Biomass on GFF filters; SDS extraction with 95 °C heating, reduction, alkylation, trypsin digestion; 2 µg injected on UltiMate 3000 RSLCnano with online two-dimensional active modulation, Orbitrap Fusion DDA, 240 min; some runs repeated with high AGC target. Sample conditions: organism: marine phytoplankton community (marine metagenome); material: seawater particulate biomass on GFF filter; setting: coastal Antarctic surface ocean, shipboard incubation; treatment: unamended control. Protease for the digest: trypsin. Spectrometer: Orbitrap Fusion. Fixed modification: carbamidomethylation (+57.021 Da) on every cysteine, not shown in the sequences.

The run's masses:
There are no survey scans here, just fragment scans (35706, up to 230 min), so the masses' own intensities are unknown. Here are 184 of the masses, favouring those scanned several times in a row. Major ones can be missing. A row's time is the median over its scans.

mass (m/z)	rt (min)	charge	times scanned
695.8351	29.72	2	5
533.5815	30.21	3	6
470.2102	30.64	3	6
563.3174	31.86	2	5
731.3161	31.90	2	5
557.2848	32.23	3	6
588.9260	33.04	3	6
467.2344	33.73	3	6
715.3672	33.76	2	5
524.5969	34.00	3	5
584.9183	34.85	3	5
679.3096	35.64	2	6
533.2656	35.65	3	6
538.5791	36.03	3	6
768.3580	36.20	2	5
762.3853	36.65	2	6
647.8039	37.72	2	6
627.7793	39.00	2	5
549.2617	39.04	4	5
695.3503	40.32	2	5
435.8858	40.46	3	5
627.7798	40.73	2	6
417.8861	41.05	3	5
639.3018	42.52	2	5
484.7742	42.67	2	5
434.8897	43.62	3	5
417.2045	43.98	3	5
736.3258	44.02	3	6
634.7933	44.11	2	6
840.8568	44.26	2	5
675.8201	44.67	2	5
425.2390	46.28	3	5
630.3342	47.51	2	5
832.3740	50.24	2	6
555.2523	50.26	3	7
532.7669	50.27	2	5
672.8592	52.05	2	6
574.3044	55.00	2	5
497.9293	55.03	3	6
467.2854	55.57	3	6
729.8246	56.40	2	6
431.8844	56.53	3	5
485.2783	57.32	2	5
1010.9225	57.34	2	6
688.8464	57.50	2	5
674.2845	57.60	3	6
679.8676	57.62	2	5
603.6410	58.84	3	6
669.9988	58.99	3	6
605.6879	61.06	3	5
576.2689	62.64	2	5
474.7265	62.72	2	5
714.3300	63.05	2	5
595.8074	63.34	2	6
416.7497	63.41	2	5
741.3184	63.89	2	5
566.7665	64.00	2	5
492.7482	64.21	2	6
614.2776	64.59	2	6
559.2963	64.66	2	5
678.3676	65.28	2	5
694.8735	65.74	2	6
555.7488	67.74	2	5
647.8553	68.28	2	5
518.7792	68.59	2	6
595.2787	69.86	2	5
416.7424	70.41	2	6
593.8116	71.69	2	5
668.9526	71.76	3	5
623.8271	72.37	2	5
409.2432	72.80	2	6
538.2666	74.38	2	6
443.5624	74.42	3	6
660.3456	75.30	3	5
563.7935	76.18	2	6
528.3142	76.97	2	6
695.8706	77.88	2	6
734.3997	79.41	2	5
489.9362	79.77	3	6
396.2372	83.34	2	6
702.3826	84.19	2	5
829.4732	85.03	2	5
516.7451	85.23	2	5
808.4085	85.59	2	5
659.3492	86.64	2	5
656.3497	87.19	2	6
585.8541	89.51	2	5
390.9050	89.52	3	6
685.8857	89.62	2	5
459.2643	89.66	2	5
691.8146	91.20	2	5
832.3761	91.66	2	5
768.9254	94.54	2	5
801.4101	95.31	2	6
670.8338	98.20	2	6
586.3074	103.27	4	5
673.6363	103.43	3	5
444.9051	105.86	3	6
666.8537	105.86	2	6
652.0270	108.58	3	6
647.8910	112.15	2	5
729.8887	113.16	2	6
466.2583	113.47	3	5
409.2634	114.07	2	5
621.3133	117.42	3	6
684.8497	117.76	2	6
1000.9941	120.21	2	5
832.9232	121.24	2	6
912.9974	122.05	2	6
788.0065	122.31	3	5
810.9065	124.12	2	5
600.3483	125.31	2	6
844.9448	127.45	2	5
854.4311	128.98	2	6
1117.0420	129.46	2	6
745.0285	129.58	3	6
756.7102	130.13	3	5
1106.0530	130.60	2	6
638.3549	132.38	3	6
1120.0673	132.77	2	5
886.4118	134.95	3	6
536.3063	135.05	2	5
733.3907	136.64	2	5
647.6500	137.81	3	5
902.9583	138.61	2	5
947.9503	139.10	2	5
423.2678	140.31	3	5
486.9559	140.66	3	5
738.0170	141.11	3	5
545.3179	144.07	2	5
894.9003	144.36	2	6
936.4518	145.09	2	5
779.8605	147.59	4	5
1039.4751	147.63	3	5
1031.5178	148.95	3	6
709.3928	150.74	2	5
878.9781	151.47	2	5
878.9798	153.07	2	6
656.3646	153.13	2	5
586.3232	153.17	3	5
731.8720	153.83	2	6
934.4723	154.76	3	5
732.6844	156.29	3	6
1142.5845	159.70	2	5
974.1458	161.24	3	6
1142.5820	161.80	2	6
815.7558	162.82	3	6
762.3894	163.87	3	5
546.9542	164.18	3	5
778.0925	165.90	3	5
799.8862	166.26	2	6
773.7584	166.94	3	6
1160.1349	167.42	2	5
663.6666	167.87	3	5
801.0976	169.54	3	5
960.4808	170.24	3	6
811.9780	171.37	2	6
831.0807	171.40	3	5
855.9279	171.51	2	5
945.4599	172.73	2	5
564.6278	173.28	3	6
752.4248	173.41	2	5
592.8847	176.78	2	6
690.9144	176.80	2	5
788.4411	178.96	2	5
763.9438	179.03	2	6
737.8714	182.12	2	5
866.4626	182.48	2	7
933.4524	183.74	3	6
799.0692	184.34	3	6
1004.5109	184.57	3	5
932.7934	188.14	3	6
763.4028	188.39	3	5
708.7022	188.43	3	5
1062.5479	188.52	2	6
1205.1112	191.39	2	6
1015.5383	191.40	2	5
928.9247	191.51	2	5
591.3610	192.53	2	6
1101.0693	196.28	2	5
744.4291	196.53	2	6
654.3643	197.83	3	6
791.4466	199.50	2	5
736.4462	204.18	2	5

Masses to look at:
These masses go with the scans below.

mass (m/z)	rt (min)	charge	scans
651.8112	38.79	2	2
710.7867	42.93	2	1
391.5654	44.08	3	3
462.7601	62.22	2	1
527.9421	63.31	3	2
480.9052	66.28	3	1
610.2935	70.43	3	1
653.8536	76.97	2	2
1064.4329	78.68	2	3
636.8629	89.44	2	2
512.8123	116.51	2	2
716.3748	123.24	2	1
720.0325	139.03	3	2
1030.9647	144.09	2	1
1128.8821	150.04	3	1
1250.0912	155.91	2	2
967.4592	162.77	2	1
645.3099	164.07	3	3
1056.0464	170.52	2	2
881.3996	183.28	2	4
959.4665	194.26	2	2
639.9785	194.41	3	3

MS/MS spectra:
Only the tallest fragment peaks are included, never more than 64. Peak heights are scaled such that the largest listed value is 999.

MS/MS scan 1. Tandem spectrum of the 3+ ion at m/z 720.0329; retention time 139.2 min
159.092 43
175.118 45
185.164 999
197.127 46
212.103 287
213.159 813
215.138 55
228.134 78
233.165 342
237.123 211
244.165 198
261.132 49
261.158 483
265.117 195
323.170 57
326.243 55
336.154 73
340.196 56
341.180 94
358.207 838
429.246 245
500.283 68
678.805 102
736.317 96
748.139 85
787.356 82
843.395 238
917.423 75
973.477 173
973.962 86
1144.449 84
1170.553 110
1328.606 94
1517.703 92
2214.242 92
Peak identities: 261.158: y(2)+ +NK | 358.207: y(3)+ +P | 429.246: y(4)+ +A | 500.283: y(5)+ +A | 1170.553: y(10)+ | 678.805: y(12)++ +GE | 736.317: y(13)++ +D | 843.395: y(15)++ +LT | 973.477: y(17)++ +LF | 213.159: b(2)+ +IV | 326.243: b(3)+ +L | 340.196: y(3)-H2O+ | 341.180: y(3)-NH3+ | 185.164: a(2)+ | 197.127: internal LT-H2O | 212.103: internal PN | 215.138: internal LT
Hits:
  IVLFLTDGEHQEEFAAPNK | 99%

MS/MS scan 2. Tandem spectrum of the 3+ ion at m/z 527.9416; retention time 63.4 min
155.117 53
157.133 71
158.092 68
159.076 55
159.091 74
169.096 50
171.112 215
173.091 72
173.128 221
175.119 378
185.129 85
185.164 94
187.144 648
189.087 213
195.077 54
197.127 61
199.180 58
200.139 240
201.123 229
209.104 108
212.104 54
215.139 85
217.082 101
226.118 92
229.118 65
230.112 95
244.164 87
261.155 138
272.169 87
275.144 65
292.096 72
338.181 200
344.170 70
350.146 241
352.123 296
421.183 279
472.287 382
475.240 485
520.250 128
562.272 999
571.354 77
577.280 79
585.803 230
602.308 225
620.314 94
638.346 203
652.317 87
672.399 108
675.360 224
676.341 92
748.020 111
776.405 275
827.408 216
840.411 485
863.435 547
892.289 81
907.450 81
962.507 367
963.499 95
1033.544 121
Peak identities: 175.119: y(1)+ +R | 475.240: y(4)+ +GGW | 562.272: y(5)+ +S | 675.360: y(6)+ +L | 338.181: y(6)++ | 776.405: y(7)+ +T | 863.435: y(8)+ +S | 962.507: y(9)+ +V | 1033.544: y(10)+ +A | 585.803: y(11)++ +H | 200.139: b(2)+ +AK | 275.144: b(5)++ +PDH | 620.314: b(6)+ +A | 158.092: y(1)-NH3+ | 344.170: y(2)-NH3+ | 602.308: b(6)-H2O+ | 171.112: internal AV | 173.128: internal LS-CO | 187.144: internal TL-CO | 189.087: internal ST | 197.127: internal TL-H2O | 201.123: internal LS | 209.104: internal HA | 215.139: internal TL | 350.146: internal PDH | 421.183: internal PDHA | 520.250: internal PDHAV | 159.091: imm W
Hits:
  AKPDHAVSTLSGGWR | 99%

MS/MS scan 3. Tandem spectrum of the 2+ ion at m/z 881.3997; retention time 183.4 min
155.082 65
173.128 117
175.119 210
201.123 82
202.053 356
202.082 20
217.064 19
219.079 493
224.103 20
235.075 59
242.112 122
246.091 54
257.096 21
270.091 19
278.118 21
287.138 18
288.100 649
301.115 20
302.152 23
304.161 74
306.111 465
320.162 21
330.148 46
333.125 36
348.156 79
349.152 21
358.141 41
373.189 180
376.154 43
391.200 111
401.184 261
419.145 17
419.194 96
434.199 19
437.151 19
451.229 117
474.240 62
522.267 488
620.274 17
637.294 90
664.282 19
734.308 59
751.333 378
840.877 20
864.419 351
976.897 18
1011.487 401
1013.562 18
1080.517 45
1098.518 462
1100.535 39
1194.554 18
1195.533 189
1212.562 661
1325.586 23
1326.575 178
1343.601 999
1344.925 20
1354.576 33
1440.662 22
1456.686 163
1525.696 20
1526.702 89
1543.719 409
Peak identities: -
Hits: unidentified

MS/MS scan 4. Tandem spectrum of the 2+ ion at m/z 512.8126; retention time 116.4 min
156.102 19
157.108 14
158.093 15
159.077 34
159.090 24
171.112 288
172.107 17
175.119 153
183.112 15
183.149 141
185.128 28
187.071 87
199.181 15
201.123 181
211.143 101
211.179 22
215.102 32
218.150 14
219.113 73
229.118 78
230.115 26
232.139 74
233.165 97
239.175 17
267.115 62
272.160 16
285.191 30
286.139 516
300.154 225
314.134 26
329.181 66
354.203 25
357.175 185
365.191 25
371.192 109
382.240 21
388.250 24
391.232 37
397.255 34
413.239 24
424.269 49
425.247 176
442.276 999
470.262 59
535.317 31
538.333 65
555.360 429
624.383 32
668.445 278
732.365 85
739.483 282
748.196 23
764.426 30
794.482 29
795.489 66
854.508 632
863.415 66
Peak identities: 175.119: y(1)+ +R | 232.139: y(2)+ +G | 442.276: y(4)+ +PI | 555.360: y(5)+ +I | 668.445: y(6)+ +L | 739.483: y(7)+ +A | 854.508: y(8)+ +D | 171.112: b(2)+ +AV | 286.139: b(3)+ +D | 357.175: b(4)+ +A | 470.262: b(5)+ +L | 157.108: y(1)-H2O+ | 158.093: y(1)-NH3+ | 424.269: y(4)-H2O+ | 425.247: y(4)-NH3+ | 538.333: y(5)-NH3+ | 329.181: a(4)+ | 159.077: internal DA-CO | 183.149: internal IP-CO | 185.128: internal AL | 187.071: internal DA | 211.143: internal IP | 215.102: internal VD | 300.154: internal DAL | 413.239: internal DALI
Hits:
  AVDALIPIGR | 99%

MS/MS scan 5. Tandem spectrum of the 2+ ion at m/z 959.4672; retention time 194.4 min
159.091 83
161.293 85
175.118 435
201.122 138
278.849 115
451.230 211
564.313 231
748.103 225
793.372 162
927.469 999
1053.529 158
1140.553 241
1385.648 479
Peak identities: 175.118: y(1)+ +R | 451.230: y(3)+ +FE | 564.313: y(4)+ +I | 793.372: y(6)+ +ND | 1053.529: y(8)+ +FI | 1140.553: y(9)+ +S | 1385.648: y(11)+ +MN | 201.122: internal SI
Hits:
  KGM(ox)SIMNSFINDIFER | 85%

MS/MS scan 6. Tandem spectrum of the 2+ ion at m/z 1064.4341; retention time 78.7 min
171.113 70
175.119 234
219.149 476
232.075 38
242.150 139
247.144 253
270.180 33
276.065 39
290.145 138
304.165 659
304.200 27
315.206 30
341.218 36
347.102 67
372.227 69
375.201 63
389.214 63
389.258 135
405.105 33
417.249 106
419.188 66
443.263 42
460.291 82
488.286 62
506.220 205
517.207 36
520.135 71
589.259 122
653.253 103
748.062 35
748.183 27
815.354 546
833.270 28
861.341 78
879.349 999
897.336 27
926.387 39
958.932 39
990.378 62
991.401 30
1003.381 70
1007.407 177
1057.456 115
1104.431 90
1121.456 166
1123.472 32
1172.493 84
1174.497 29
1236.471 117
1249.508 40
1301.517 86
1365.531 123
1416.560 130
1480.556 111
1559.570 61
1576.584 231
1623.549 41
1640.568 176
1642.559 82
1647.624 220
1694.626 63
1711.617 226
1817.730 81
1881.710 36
Peak identities: 175.119: y(1)+ +R | 290.145: y(2)+ +D | 419.188: y(3)+ +E | 506.220: y(4)+ +S | 653.253: y(5)+ +M(ox) | 879.349: y(7)+ +PE | 1236.471: y(10)+ +DNQ | 1365.531: y(11)+ +E | 1480.556: y(12)+ +D | 1640.568: y(13)+ +C | 1711.617: y(14)+ +A | 1881.710: y(16)+ +GL | 247.144: b(2)+ +FV | 304.165: b(3)+ +G | 417.249: b(4)+ +L | 488.286: b(5)+ +A | 1007.407: b(9)+ | 1121.456: b(10)+ +N | 1249.508: b(11)+ +Q | 589.259: y(5)-CH4SO+ | 815.354: y(7)-CH4SO+ | 861.341: y(7)-H2O+ | 990.378: y(8)-NH3+ | 1057.456: y(9)-CH4SO+ | 1301.517: y(11)-CH4SO+ | 1576.584: y(13)-CH4SO+ | 1623.549: y(13)-NH3+ | 1647.624: y(14)-CH4SO+ | 1817.730: y(16)-CH4SO+ | 1104.431: b(10)-NH3+ | 219.149: a(2)+ | 460.291: a(5)+ | 171.113: internal GL | 232.075: internal AC | 242.150: internal GLA | 270.180: internal VGL | 276.065: internal CD | 341.218: internal VGLA | 347.102: internal ACD | 405.105: internal CDE | 520.135: internal CDED
Hits:
  FVGLACDEDNQPEM(ox)SEDR | 99%

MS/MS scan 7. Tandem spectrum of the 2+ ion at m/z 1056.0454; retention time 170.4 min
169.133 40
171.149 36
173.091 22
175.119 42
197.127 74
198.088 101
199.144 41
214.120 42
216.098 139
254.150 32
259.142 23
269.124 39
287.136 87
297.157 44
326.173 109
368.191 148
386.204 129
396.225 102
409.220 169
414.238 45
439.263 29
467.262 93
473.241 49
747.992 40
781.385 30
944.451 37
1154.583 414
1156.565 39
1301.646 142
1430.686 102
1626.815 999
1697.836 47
Peak identities: 175.119: y(1)+ +R | 409.220: y(3)+ +AY | 781.385: y(7)+ | 944.451: y(8)+ +Y | 1154.583: y(10)+ +PL | 1301.646: y(11)+ +F | 1430.686: y(12)+ +E | 1626.815: y(14)+ +PV | 1697.836: y(15)+ +A | 199.144: b(2)+ +VV | 414.238: b(4)+ +NT | 396.225: b(4)-H2O+ | 467.262: b(5)-H2O+ | 171.149: a(2)+ | 169.133: internal PV-CO | 173.091: internal TA | 197.127: internal PV | 198.088: internal NT-H2O | 214.120: internal VN | 216.098: internal NT | 269.124: internal NTA-H2O | 287.136: internal NTA | 326.173: internal PVE | 386.204: internal VNTA | 473.241: internal PVEF
Hits:
  VVNTAPVEFPLYASVDAYR | 99%

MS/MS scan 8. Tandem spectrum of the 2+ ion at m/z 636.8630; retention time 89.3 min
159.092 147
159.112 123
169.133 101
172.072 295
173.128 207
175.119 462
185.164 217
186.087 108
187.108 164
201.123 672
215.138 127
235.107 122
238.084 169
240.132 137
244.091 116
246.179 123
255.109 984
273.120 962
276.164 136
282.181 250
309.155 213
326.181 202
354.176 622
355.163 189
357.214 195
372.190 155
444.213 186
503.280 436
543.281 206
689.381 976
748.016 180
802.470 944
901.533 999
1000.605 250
Peak identities: 246.179: y(2)+ +VK | 503.280: y(4)+ +EQ | 689.381: y(6)+ +SV | 802.470: y(7)+ +I | 901.533: y(8)+ +V | 1000.605: y(9)+ +V | 172.072: b(2)+ +GN | 273.120: b(3)+ +T | 372.190: b(4)+ +V | 357.214: y(3)-NH3+ | 255.109: b(3)-H2O+ | 354.176: b(4)-H2O+ | 355.163: b(4)-NH3+ | 159.112: internal SV-CO | 173.128: internal TV-CO | 187.108: internal SV | 201.123: internal TV
Hits:
  GNTVVISVEQVK | 99%

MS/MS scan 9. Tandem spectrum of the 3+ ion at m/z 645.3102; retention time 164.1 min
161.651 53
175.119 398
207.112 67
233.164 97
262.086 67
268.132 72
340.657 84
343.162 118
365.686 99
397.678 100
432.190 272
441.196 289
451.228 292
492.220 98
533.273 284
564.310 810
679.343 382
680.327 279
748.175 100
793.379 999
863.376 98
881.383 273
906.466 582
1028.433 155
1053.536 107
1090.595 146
Compared with scan 5, this peptide measures about 15.99 Da heavier. The peaks in common include that scan's y(1)+, y(3)+, y(4)+, y(6)+ and y(8)+.
Peak identities: 175.119: y(1)+ +R | 451.228: y(3)+ +FE | 564.310: y(4)+ +I | 679.343: y(5)+ +D | 793.379: y(6)+ +N | 906.466: y(7)+ +I | 1053.536: y(8)+ +F | 533.273: b(5)+ | 340.657: b(6)++ +M(ox) | 397.678: b(7)++ +N | 881.383: b(8)+ +S | 441.196: b(8)++ | 863.376: b(8)-H2O+ | 432.190: b(8)-H2O++ | 262.086: internal M(ox)N | 343.162: internal IND
Hits:
  KGM(ox)SIM(ox)NSFINDIFER | 99%

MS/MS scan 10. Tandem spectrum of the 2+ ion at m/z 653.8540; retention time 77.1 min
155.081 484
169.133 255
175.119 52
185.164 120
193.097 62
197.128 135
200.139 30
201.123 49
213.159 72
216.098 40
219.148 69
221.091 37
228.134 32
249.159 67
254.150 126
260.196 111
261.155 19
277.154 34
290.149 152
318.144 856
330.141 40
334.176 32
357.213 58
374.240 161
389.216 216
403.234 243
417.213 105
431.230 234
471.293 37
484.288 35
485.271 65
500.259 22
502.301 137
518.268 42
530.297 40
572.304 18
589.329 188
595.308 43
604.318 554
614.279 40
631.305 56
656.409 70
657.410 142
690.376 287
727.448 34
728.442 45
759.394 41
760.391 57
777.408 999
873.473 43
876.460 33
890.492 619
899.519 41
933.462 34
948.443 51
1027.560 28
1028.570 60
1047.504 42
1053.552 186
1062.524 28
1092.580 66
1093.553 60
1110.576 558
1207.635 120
Peak identities: 260.196: y(2)+ +LK | 374.240: y(3)+ +N | 502.301: y(4)+ +Q | 589.329: y(5)+ +S | 690.376: y(6)+ +T | 777.408: y(7)+ +S | 890.492: y(8)+ +L | 1053.552: y(9)+ +Y | 1110.576: y(10)+ +G | 1207.635: y(11)+ +P | 604.318: y(11)++ | 197.128: b(2)+ +VP | 254.150: b(3)+ +G | 417.213: b(4)+ +Y | 530.297: b(5)+ +L | 933.462: b(9)+ | 1047.504: b(10)+ +N | 357.213: y(3)-NH3+ | 484.288: y(4)-H2O+ | 485.271: y(4)-NH3+ | 572.304: y(5)-NH3+ | 759.394: y(7)-H2O+ | 873.473: y(8)-NH3+ | 1093.553: y(10)-NH3+ | 595.308: y(11)-H2O++ | 169.133: a(2)+ | 389.216: a(4)+ | 155.081: internal PG | 193.097: internal GY-CO | 200.139: internal NL-CO | 201.123: internal LS | 216.098: internal SQ | 221.091: internal GY | 228.134: internal NL | 249.159: internal YL-CO | 277.154: internal YL | 318.144: internal PGY | 330.141: internal SQN | 334.176: internal GYL | 431.230: internal PGYL
Hits:
  VPGYLSTSQNLK | 99%

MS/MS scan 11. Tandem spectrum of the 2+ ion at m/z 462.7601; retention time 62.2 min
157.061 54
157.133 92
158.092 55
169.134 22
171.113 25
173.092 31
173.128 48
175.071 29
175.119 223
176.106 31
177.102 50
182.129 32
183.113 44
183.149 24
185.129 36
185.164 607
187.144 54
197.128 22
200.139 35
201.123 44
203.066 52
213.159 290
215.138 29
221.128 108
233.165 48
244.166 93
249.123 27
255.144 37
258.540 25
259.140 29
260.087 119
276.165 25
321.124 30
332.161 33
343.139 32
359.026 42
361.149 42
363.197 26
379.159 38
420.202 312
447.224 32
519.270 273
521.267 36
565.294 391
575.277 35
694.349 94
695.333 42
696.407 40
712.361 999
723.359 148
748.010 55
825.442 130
Peak identities: 175.119: y(1)+ +R | 276.165: y(2)+ +T | 363.197: y(3)+ +S | 565.294: y(5)+ +TT | 712.361: y(6)+ +F | 825.442: y(7)+ +L | 213.159: b(2)+ +VL | 158.092: y(1)-NH3+ | 259.140: y(2)-NH3+ | 447.224: y(4)-NH3+ | 694.349: y(6)-H2O+ | 695.333: y(6)-NH3+ | 185.164: a(2)+ | 221.128: internal FT-CO | 249.123: internal FT
Hits:
  VLFTTSTR | 95%

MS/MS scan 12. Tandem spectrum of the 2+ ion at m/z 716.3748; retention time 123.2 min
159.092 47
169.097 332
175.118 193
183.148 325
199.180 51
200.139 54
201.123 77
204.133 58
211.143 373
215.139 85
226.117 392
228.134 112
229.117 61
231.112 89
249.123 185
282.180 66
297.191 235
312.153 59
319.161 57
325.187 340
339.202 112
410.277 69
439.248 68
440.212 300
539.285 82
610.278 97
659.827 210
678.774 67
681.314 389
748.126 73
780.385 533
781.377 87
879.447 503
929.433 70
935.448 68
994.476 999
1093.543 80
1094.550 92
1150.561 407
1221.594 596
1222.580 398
Peak identities: 175.118: y(1)+ +R | 610.278: y(4)+ +FQC | 681.314: y(5)+ +A | 780.385: y(6)+ +V | 879.447: y(7)+ +V | 994.476: y(8)+ +D | 1093.543: y(9)+ +V | 1150.561: y(10)+ +G | 1221.594: y(11)+ +A | 659.827: y(12)++ +P | 211.143: b(2)+ +LP | 282.180: b(3)+ +A | 339.202: b(4)+ +G | 183.148: a(2)+ | 169.097: internal PA | 226.117: internal PAG | 228.134: internal AGV | 325.187: internal PAGV | 440.212: internal PAGVD | 1094.550: y(9)+ isotope
Hits:
  LPAGVDVVAFQCR | 99%

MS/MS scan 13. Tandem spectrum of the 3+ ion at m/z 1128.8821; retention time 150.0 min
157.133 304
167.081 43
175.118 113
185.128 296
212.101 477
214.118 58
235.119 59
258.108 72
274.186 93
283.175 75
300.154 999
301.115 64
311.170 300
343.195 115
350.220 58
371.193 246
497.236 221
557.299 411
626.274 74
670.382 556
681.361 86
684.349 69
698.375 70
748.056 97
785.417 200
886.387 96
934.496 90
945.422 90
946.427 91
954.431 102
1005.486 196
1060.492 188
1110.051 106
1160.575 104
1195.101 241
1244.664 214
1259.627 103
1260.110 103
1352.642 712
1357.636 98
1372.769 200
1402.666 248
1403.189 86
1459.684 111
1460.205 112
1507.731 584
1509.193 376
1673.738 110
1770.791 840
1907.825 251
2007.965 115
Peak identities: 175.118: y(1)+ +R | 274.186: y(2)+ +V | 557.299: y(5)+ +PGE | 670.382: y(6)+ +I | 785.417: y(7)+ +D | 1673.738: y(15)+ | 1770.791: y(16)+ +P | 1907.825: y(17)+ +H | 954.431: y(17)++ | 1060.492: y(19)++ +LV | 1110.051: y(20)++ +V | 1195.101: y(22)++ +AV | 1259.627: y(23)++ +E | 1352.642: y(25)++ +GE | 1507.731: y(28)++ +PNV | 185.128: b(2)+ +AL | 300.154: b(3)+ +D | 371.193: b(4)+ +A | 681.361: b(7)+ +PNV | 945.422: y(17)-H2O++ | 157.133: a(2)+ | 343.195: a(4)+ | 212.101: internal PN | 214.118: internal NV | 235.119: internal HP | 258.108: internal QE | 311.170: internal PNV | 350.220: internal LVH | 497.236: internal PNVGE | 626.274: internal PNVGEE
Hits:
  ALDAPNVGEEAVVLVHPTCGPTQEDDIPGEVR | 99%

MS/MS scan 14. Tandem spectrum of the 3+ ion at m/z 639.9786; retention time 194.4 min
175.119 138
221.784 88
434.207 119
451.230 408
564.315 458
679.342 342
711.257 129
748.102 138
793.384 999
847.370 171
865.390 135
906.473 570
Peak identities: 175.119: y(1)+ +R | 451.230: y(3)+ +FE | 564.315: y(4)+ +I | 679.342: y(5)+ +D | 793.384: y(6)+ +N | 906.473: y(7)+ +I | 865.390: b(8)+ | 434.207: y(3)-NH3+
Hits:
  KGMSIM(ox)NSFINDIFER | 50%
  KGM(ox)SIMNSFINDIFER | 40%
Localization is not certain.

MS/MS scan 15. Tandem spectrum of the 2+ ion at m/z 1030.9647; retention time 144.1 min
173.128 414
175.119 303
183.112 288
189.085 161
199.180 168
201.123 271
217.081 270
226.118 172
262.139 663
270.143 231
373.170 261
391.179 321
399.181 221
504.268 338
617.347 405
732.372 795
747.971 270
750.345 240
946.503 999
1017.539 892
Peak identities: 262.139: y(2)+ +DK | 391.179: y(3)+ +E | 504.268: y(4)+ +L | 617.347: y(5)+ +L | 732.372: y(6)+ +D | 946.503: y(8)+ +TL | 1017.539: y(9)+ +A | 201.123: b(2)+ +VT | 373.170: y(3)-H2O+ | 183.112: b(2)-H2O+ | 270.143: b(3)-H2O+ | 399.181: b(4)-H2O+ | 173.128: a(2)+ | 189.085: internal TS | 217.081: internal SE
Hits:
  VTSESDDM(ox)YATLDLLEDK | 90%

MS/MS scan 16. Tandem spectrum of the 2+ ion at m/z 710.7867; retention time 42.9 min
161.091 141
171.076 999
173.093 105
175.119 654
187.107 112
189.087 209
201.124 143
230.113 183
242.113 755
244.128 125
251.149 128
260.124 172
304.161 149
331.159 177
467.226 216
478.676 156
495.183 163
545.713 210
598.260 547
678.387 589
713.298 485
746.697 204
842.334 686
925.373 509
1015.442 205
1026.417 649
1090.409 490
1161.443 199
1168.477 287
Peak identities: 175.119: y(1)+ +R | 304.161: y(2)+ +E | 467.226: y(3)+ +Y | 598.260: y(4)+ +M | 713.298: y(5)+ +D | 842.334: y(6)+ +E | 495.183: y(7)++ +M(ox) | 1090.409: y(8)+ +T | 545.713: y(8)++ | 1161.443: y(9)+ +A | 189.087: b(2)+ +ST | 260.124: b(3)+ +A | 331.159: b(4)+ +A | 925.373: y(7)-CH4SO+ | 1026.417: y(8)-CH4SO+ | 171.076: b(2)-H2O+ | 242.113: b(3)-H2O+ | 161.091: a(2)+ | 173.093: internal TA | 244.128: internal TAA
Hits:
  STAATM(ox)EDMYER | 99%

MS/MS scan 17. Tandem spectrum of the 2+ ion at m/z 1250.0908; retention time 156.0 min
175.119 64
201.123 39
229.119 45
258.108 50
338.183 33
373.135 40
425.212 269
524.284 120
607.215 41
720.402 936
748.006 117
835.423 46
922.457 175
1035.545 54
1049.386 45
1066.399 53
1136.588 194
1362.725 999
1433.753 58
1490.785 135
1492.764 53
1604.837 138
Peak identities: 175.119: y(1)+ +R | 338.183: y(2)+ +Y | 425.212: y(3)+ +S | 524.284: y(4)+ +V | 720.402: y(6)+ +PV | 835.423: y(7)+ +D | 922.457: y(8)+ +S | 1035.545: y(9)+ +I | 1136.588: y(10)+ +T | 1362.725: y(12)+ +P(ox)I | 1433.753: y(13)+ +A | 1490.785: y(14)+ +G | 1604.837: y(15)+ +N | 229.119: b(2)+ +DL | 1066.399: b(9)+ | 1049.386: b(9)-NH3+ | 201.123: a(2)+ | 258.108: internal QE | 373.135: internal QED
Hits:
  DLQEDFM(ox)NGAP(ox)ITISDPVVSYR | 75%

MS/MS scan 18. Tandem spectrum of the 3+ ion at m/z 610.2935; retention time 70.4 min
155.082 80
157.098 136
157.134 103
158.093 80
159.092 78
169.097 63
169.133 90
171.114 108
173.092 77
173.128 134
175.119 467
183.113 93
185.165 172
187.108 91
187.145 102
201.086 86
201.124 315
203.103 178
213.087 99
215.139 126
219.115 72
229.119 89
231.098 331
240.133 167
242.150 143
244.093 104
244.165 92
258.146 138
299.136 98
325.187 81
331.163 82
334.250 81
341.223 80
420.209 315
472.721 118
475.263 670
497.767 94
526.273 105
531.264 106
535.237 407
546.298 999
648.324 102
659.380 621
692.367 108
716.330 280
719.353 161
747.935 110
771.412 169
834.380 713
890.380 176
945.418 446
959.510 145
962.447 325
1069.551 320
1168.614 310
Peak identities: -
Hits: none found

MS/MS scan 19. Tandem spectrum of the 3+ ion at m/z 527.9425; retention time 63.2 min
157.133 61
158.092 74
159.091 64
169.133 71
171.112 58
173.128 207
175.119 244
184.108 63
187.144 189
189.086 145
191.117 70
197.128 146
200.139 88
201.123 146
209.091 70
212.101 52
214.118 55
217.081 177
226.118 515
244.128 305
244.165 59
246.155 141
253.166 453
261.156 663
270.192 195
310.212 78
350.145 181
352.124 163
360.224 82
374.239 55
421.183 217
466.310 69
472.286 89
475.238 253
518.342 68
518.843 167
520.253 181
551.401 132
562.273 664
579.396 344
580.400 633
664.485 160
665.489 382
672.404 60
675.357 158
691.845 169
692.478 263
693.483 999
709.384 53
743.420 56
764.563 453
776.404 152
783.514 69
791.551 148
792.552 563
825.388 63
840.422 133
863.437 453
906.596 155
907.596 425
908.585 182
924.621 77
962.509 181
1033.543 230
The same precursor as scan 2 and at about the same time. Shared peaks include scan 2's y(1)+, y(4)+, y(5)+, y(6)+, y(7)+, y(8)+, y(9)+ and y(10)+.
Peak identities: 175.119: y(1)+ +R | 475.238: y(4)+ +GGW | 562.273: y(5)+ +S | 675.357: y(6)+ +L | 776.404: y(7)+ +T | 863.437: y(8)+ +S | 962.509: y(9)+ +V | 1033.543: y(10)+ +A | 691.845: y(13)++ +PDH | 200.139: b(2)+ +AK | 158.092: y(1)-NH3+ | 350.145: internal PDH | 421.183: internal PDHA | 520.253: internal PDHAV | 159.091: imm W
Hits:
  AKPDHAVSTLSGGWR | 99%

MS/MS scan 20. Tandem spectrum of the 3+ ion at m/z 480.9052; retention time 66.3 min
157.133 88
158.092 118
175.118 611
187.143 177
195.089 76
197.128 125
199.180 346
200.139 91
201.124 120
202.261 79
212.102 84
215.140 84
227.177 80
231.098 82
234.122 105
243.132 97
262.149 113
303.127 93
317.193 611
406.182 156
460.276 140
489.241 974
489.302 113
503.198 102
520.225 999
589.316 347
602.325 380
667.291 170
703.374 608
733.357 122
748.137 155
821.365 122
Peak identities: 175.118: y(1)+ +R | 317.193: y(3)+ +AA | 489.241: y(5)+ +GD | 602.325: y(6)+ +L | 703.374: y(7)+ +T | 195.089: b(2)+ +HG | 406.182: b(4)+ +PN | 520.225: b(5)+ +N | 667.291: b(6)+ +F | 158.092: y(1)-NH3+ | 503.198: b(5)-NH3+ | 821.365: b(8)-H2O+ | 187.143: internal TL-CO | 197.128: internal TL-H2O | 212.102: internal PN | 215.140: internal TL
Hits:
  HGPNNFATLGDAAR | 99%

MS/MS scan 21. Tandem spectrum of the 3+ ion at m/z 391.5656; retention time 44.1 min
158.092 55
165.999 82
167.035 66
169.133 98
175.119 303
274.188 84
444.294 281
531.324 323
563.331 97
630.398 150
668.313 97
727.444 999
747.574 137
Peak identities: 175.119: y(1)+ +R | 274.188: y(2)+ +V | 444.294: y(4)+ +GI | 531.324: y(5)+ +S | 630.398: y(6)+ +V | 727.444: y(7)+ +P | 158.092: y(1)-NH3+
Hits:
  LGM(ox)KPVSGIVR | 99%

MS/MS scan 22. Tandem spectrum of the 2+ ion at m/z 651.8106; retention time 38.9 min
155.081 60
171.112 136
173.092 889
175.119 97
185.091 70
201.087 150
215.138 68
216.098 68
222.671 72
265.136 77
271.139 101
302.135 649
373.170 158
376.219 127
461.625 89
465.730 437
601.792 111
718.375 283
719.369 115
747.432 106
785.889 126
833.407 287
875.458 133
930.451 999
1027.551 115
Peak identities: 376.219: y(4)+ | 718.375: y(8)+ | 833.407: y(9)+ +D | 930.451: y(10)+ +P | 465.730: y(10)++ | 173.092: b(2)+ +TA | 302.135: b(3)+ +E | 373.170: b(4)+ +A | 155.081: b(2)-H2O+ | 171.112: internal GL | 201.087: internal AE
Hits:
  TAEAPDGGLDSAAK | 90%

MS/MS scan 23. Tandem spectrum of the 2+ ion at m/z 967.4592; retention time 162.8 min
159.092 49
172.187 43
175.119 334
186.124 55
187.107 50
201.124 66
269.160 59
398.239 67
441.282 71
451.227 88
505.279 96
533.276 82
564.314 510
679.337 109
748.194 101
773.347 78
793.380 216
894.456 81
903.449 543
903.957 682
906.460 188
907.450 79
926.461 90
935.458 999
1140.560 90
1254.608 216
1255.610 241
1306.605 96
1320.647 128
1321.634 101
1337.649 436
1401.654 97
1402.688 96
The same neutral mass as scan 9, in a different charge state. Shared peaks include that scan's b(5)+, y(1)+, y(3)+, y(4)+, y(5)+, y(6)+ and y(7)+.
Peak identities: 175.119: y(1)+ +R | 451.227: y(3)+ +FE | 564.314: y(4)+ +I | 679.337: y(5)+ +D | 793.380: y(6)+ +N | 906.460: y(7)+ +I | 1140.560: y(9)+ +SF | 1254.608: y(10)+ +N | 1401.654: y(11)+ +M(ox) | 186.124: b(2)+ +KG | 533.276: b(5)+ +M(ox)SI | 1337.649: y(11)-CH4SO+ | 269.160: b(3)-CH4SO+ | 1306.605: b(12)-CH4SO+ | 505.279: a(5)+ | 935.458: precursor-CH4SO++ | 1255.610: y(10)+ isotope
Hits:
  KGM(ox)SIM(ox)NSFINDIFER | 99%

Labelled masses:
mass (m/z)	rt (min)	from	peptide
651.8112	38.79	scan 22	TAEAPDGGLDSAAK
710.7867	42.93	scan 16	STAATM(ox)EDMYER
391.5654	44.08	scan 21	LGM(ox)KPVSGIVR
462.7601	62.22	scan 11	VLFTTSTR
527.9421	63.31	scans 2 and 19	AKPDHAVSTLSGGWR
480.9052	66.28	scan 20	HGPNNFATLGDAAR
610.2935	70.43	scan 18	unknown
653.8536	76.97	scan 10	VPGYLSTSQNLK
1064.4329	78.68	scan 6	FVGLACDEDNQPEM(ox)SEDR
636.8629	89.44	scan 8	GNTVVISVEQVK
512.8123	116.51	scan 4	AVDALIPIGR
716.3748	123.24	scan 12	LPAGVDVVAFQCR
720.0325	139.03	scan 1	IVLFLTDGEHQEEFAAPNK
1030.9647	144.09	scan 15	VTSESDDM(ox)YATLDLLEDK
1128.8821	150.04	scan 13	ALDAPNVGEEAVVLVHPTCGPTQEDDIPGEVR
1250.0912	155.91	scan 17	DLQEDFM(ox)NGAP(ox)ITISDPVVSYR (uncertain)
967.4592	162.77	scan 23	KGM(ox)SIM(ox)NSFINDIFER
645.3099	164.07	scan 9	KGM(ox)SIM(ox)NSFINDIFER
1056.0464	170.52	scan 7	VVNTAPVEFPLYASVDAYR
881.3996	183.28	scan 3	unknown
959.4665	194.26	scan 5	KGM(ox)SIMNSFINDIFER
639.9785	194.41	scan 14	KGMSIM(ox)NSFINDIFER (site uncertain)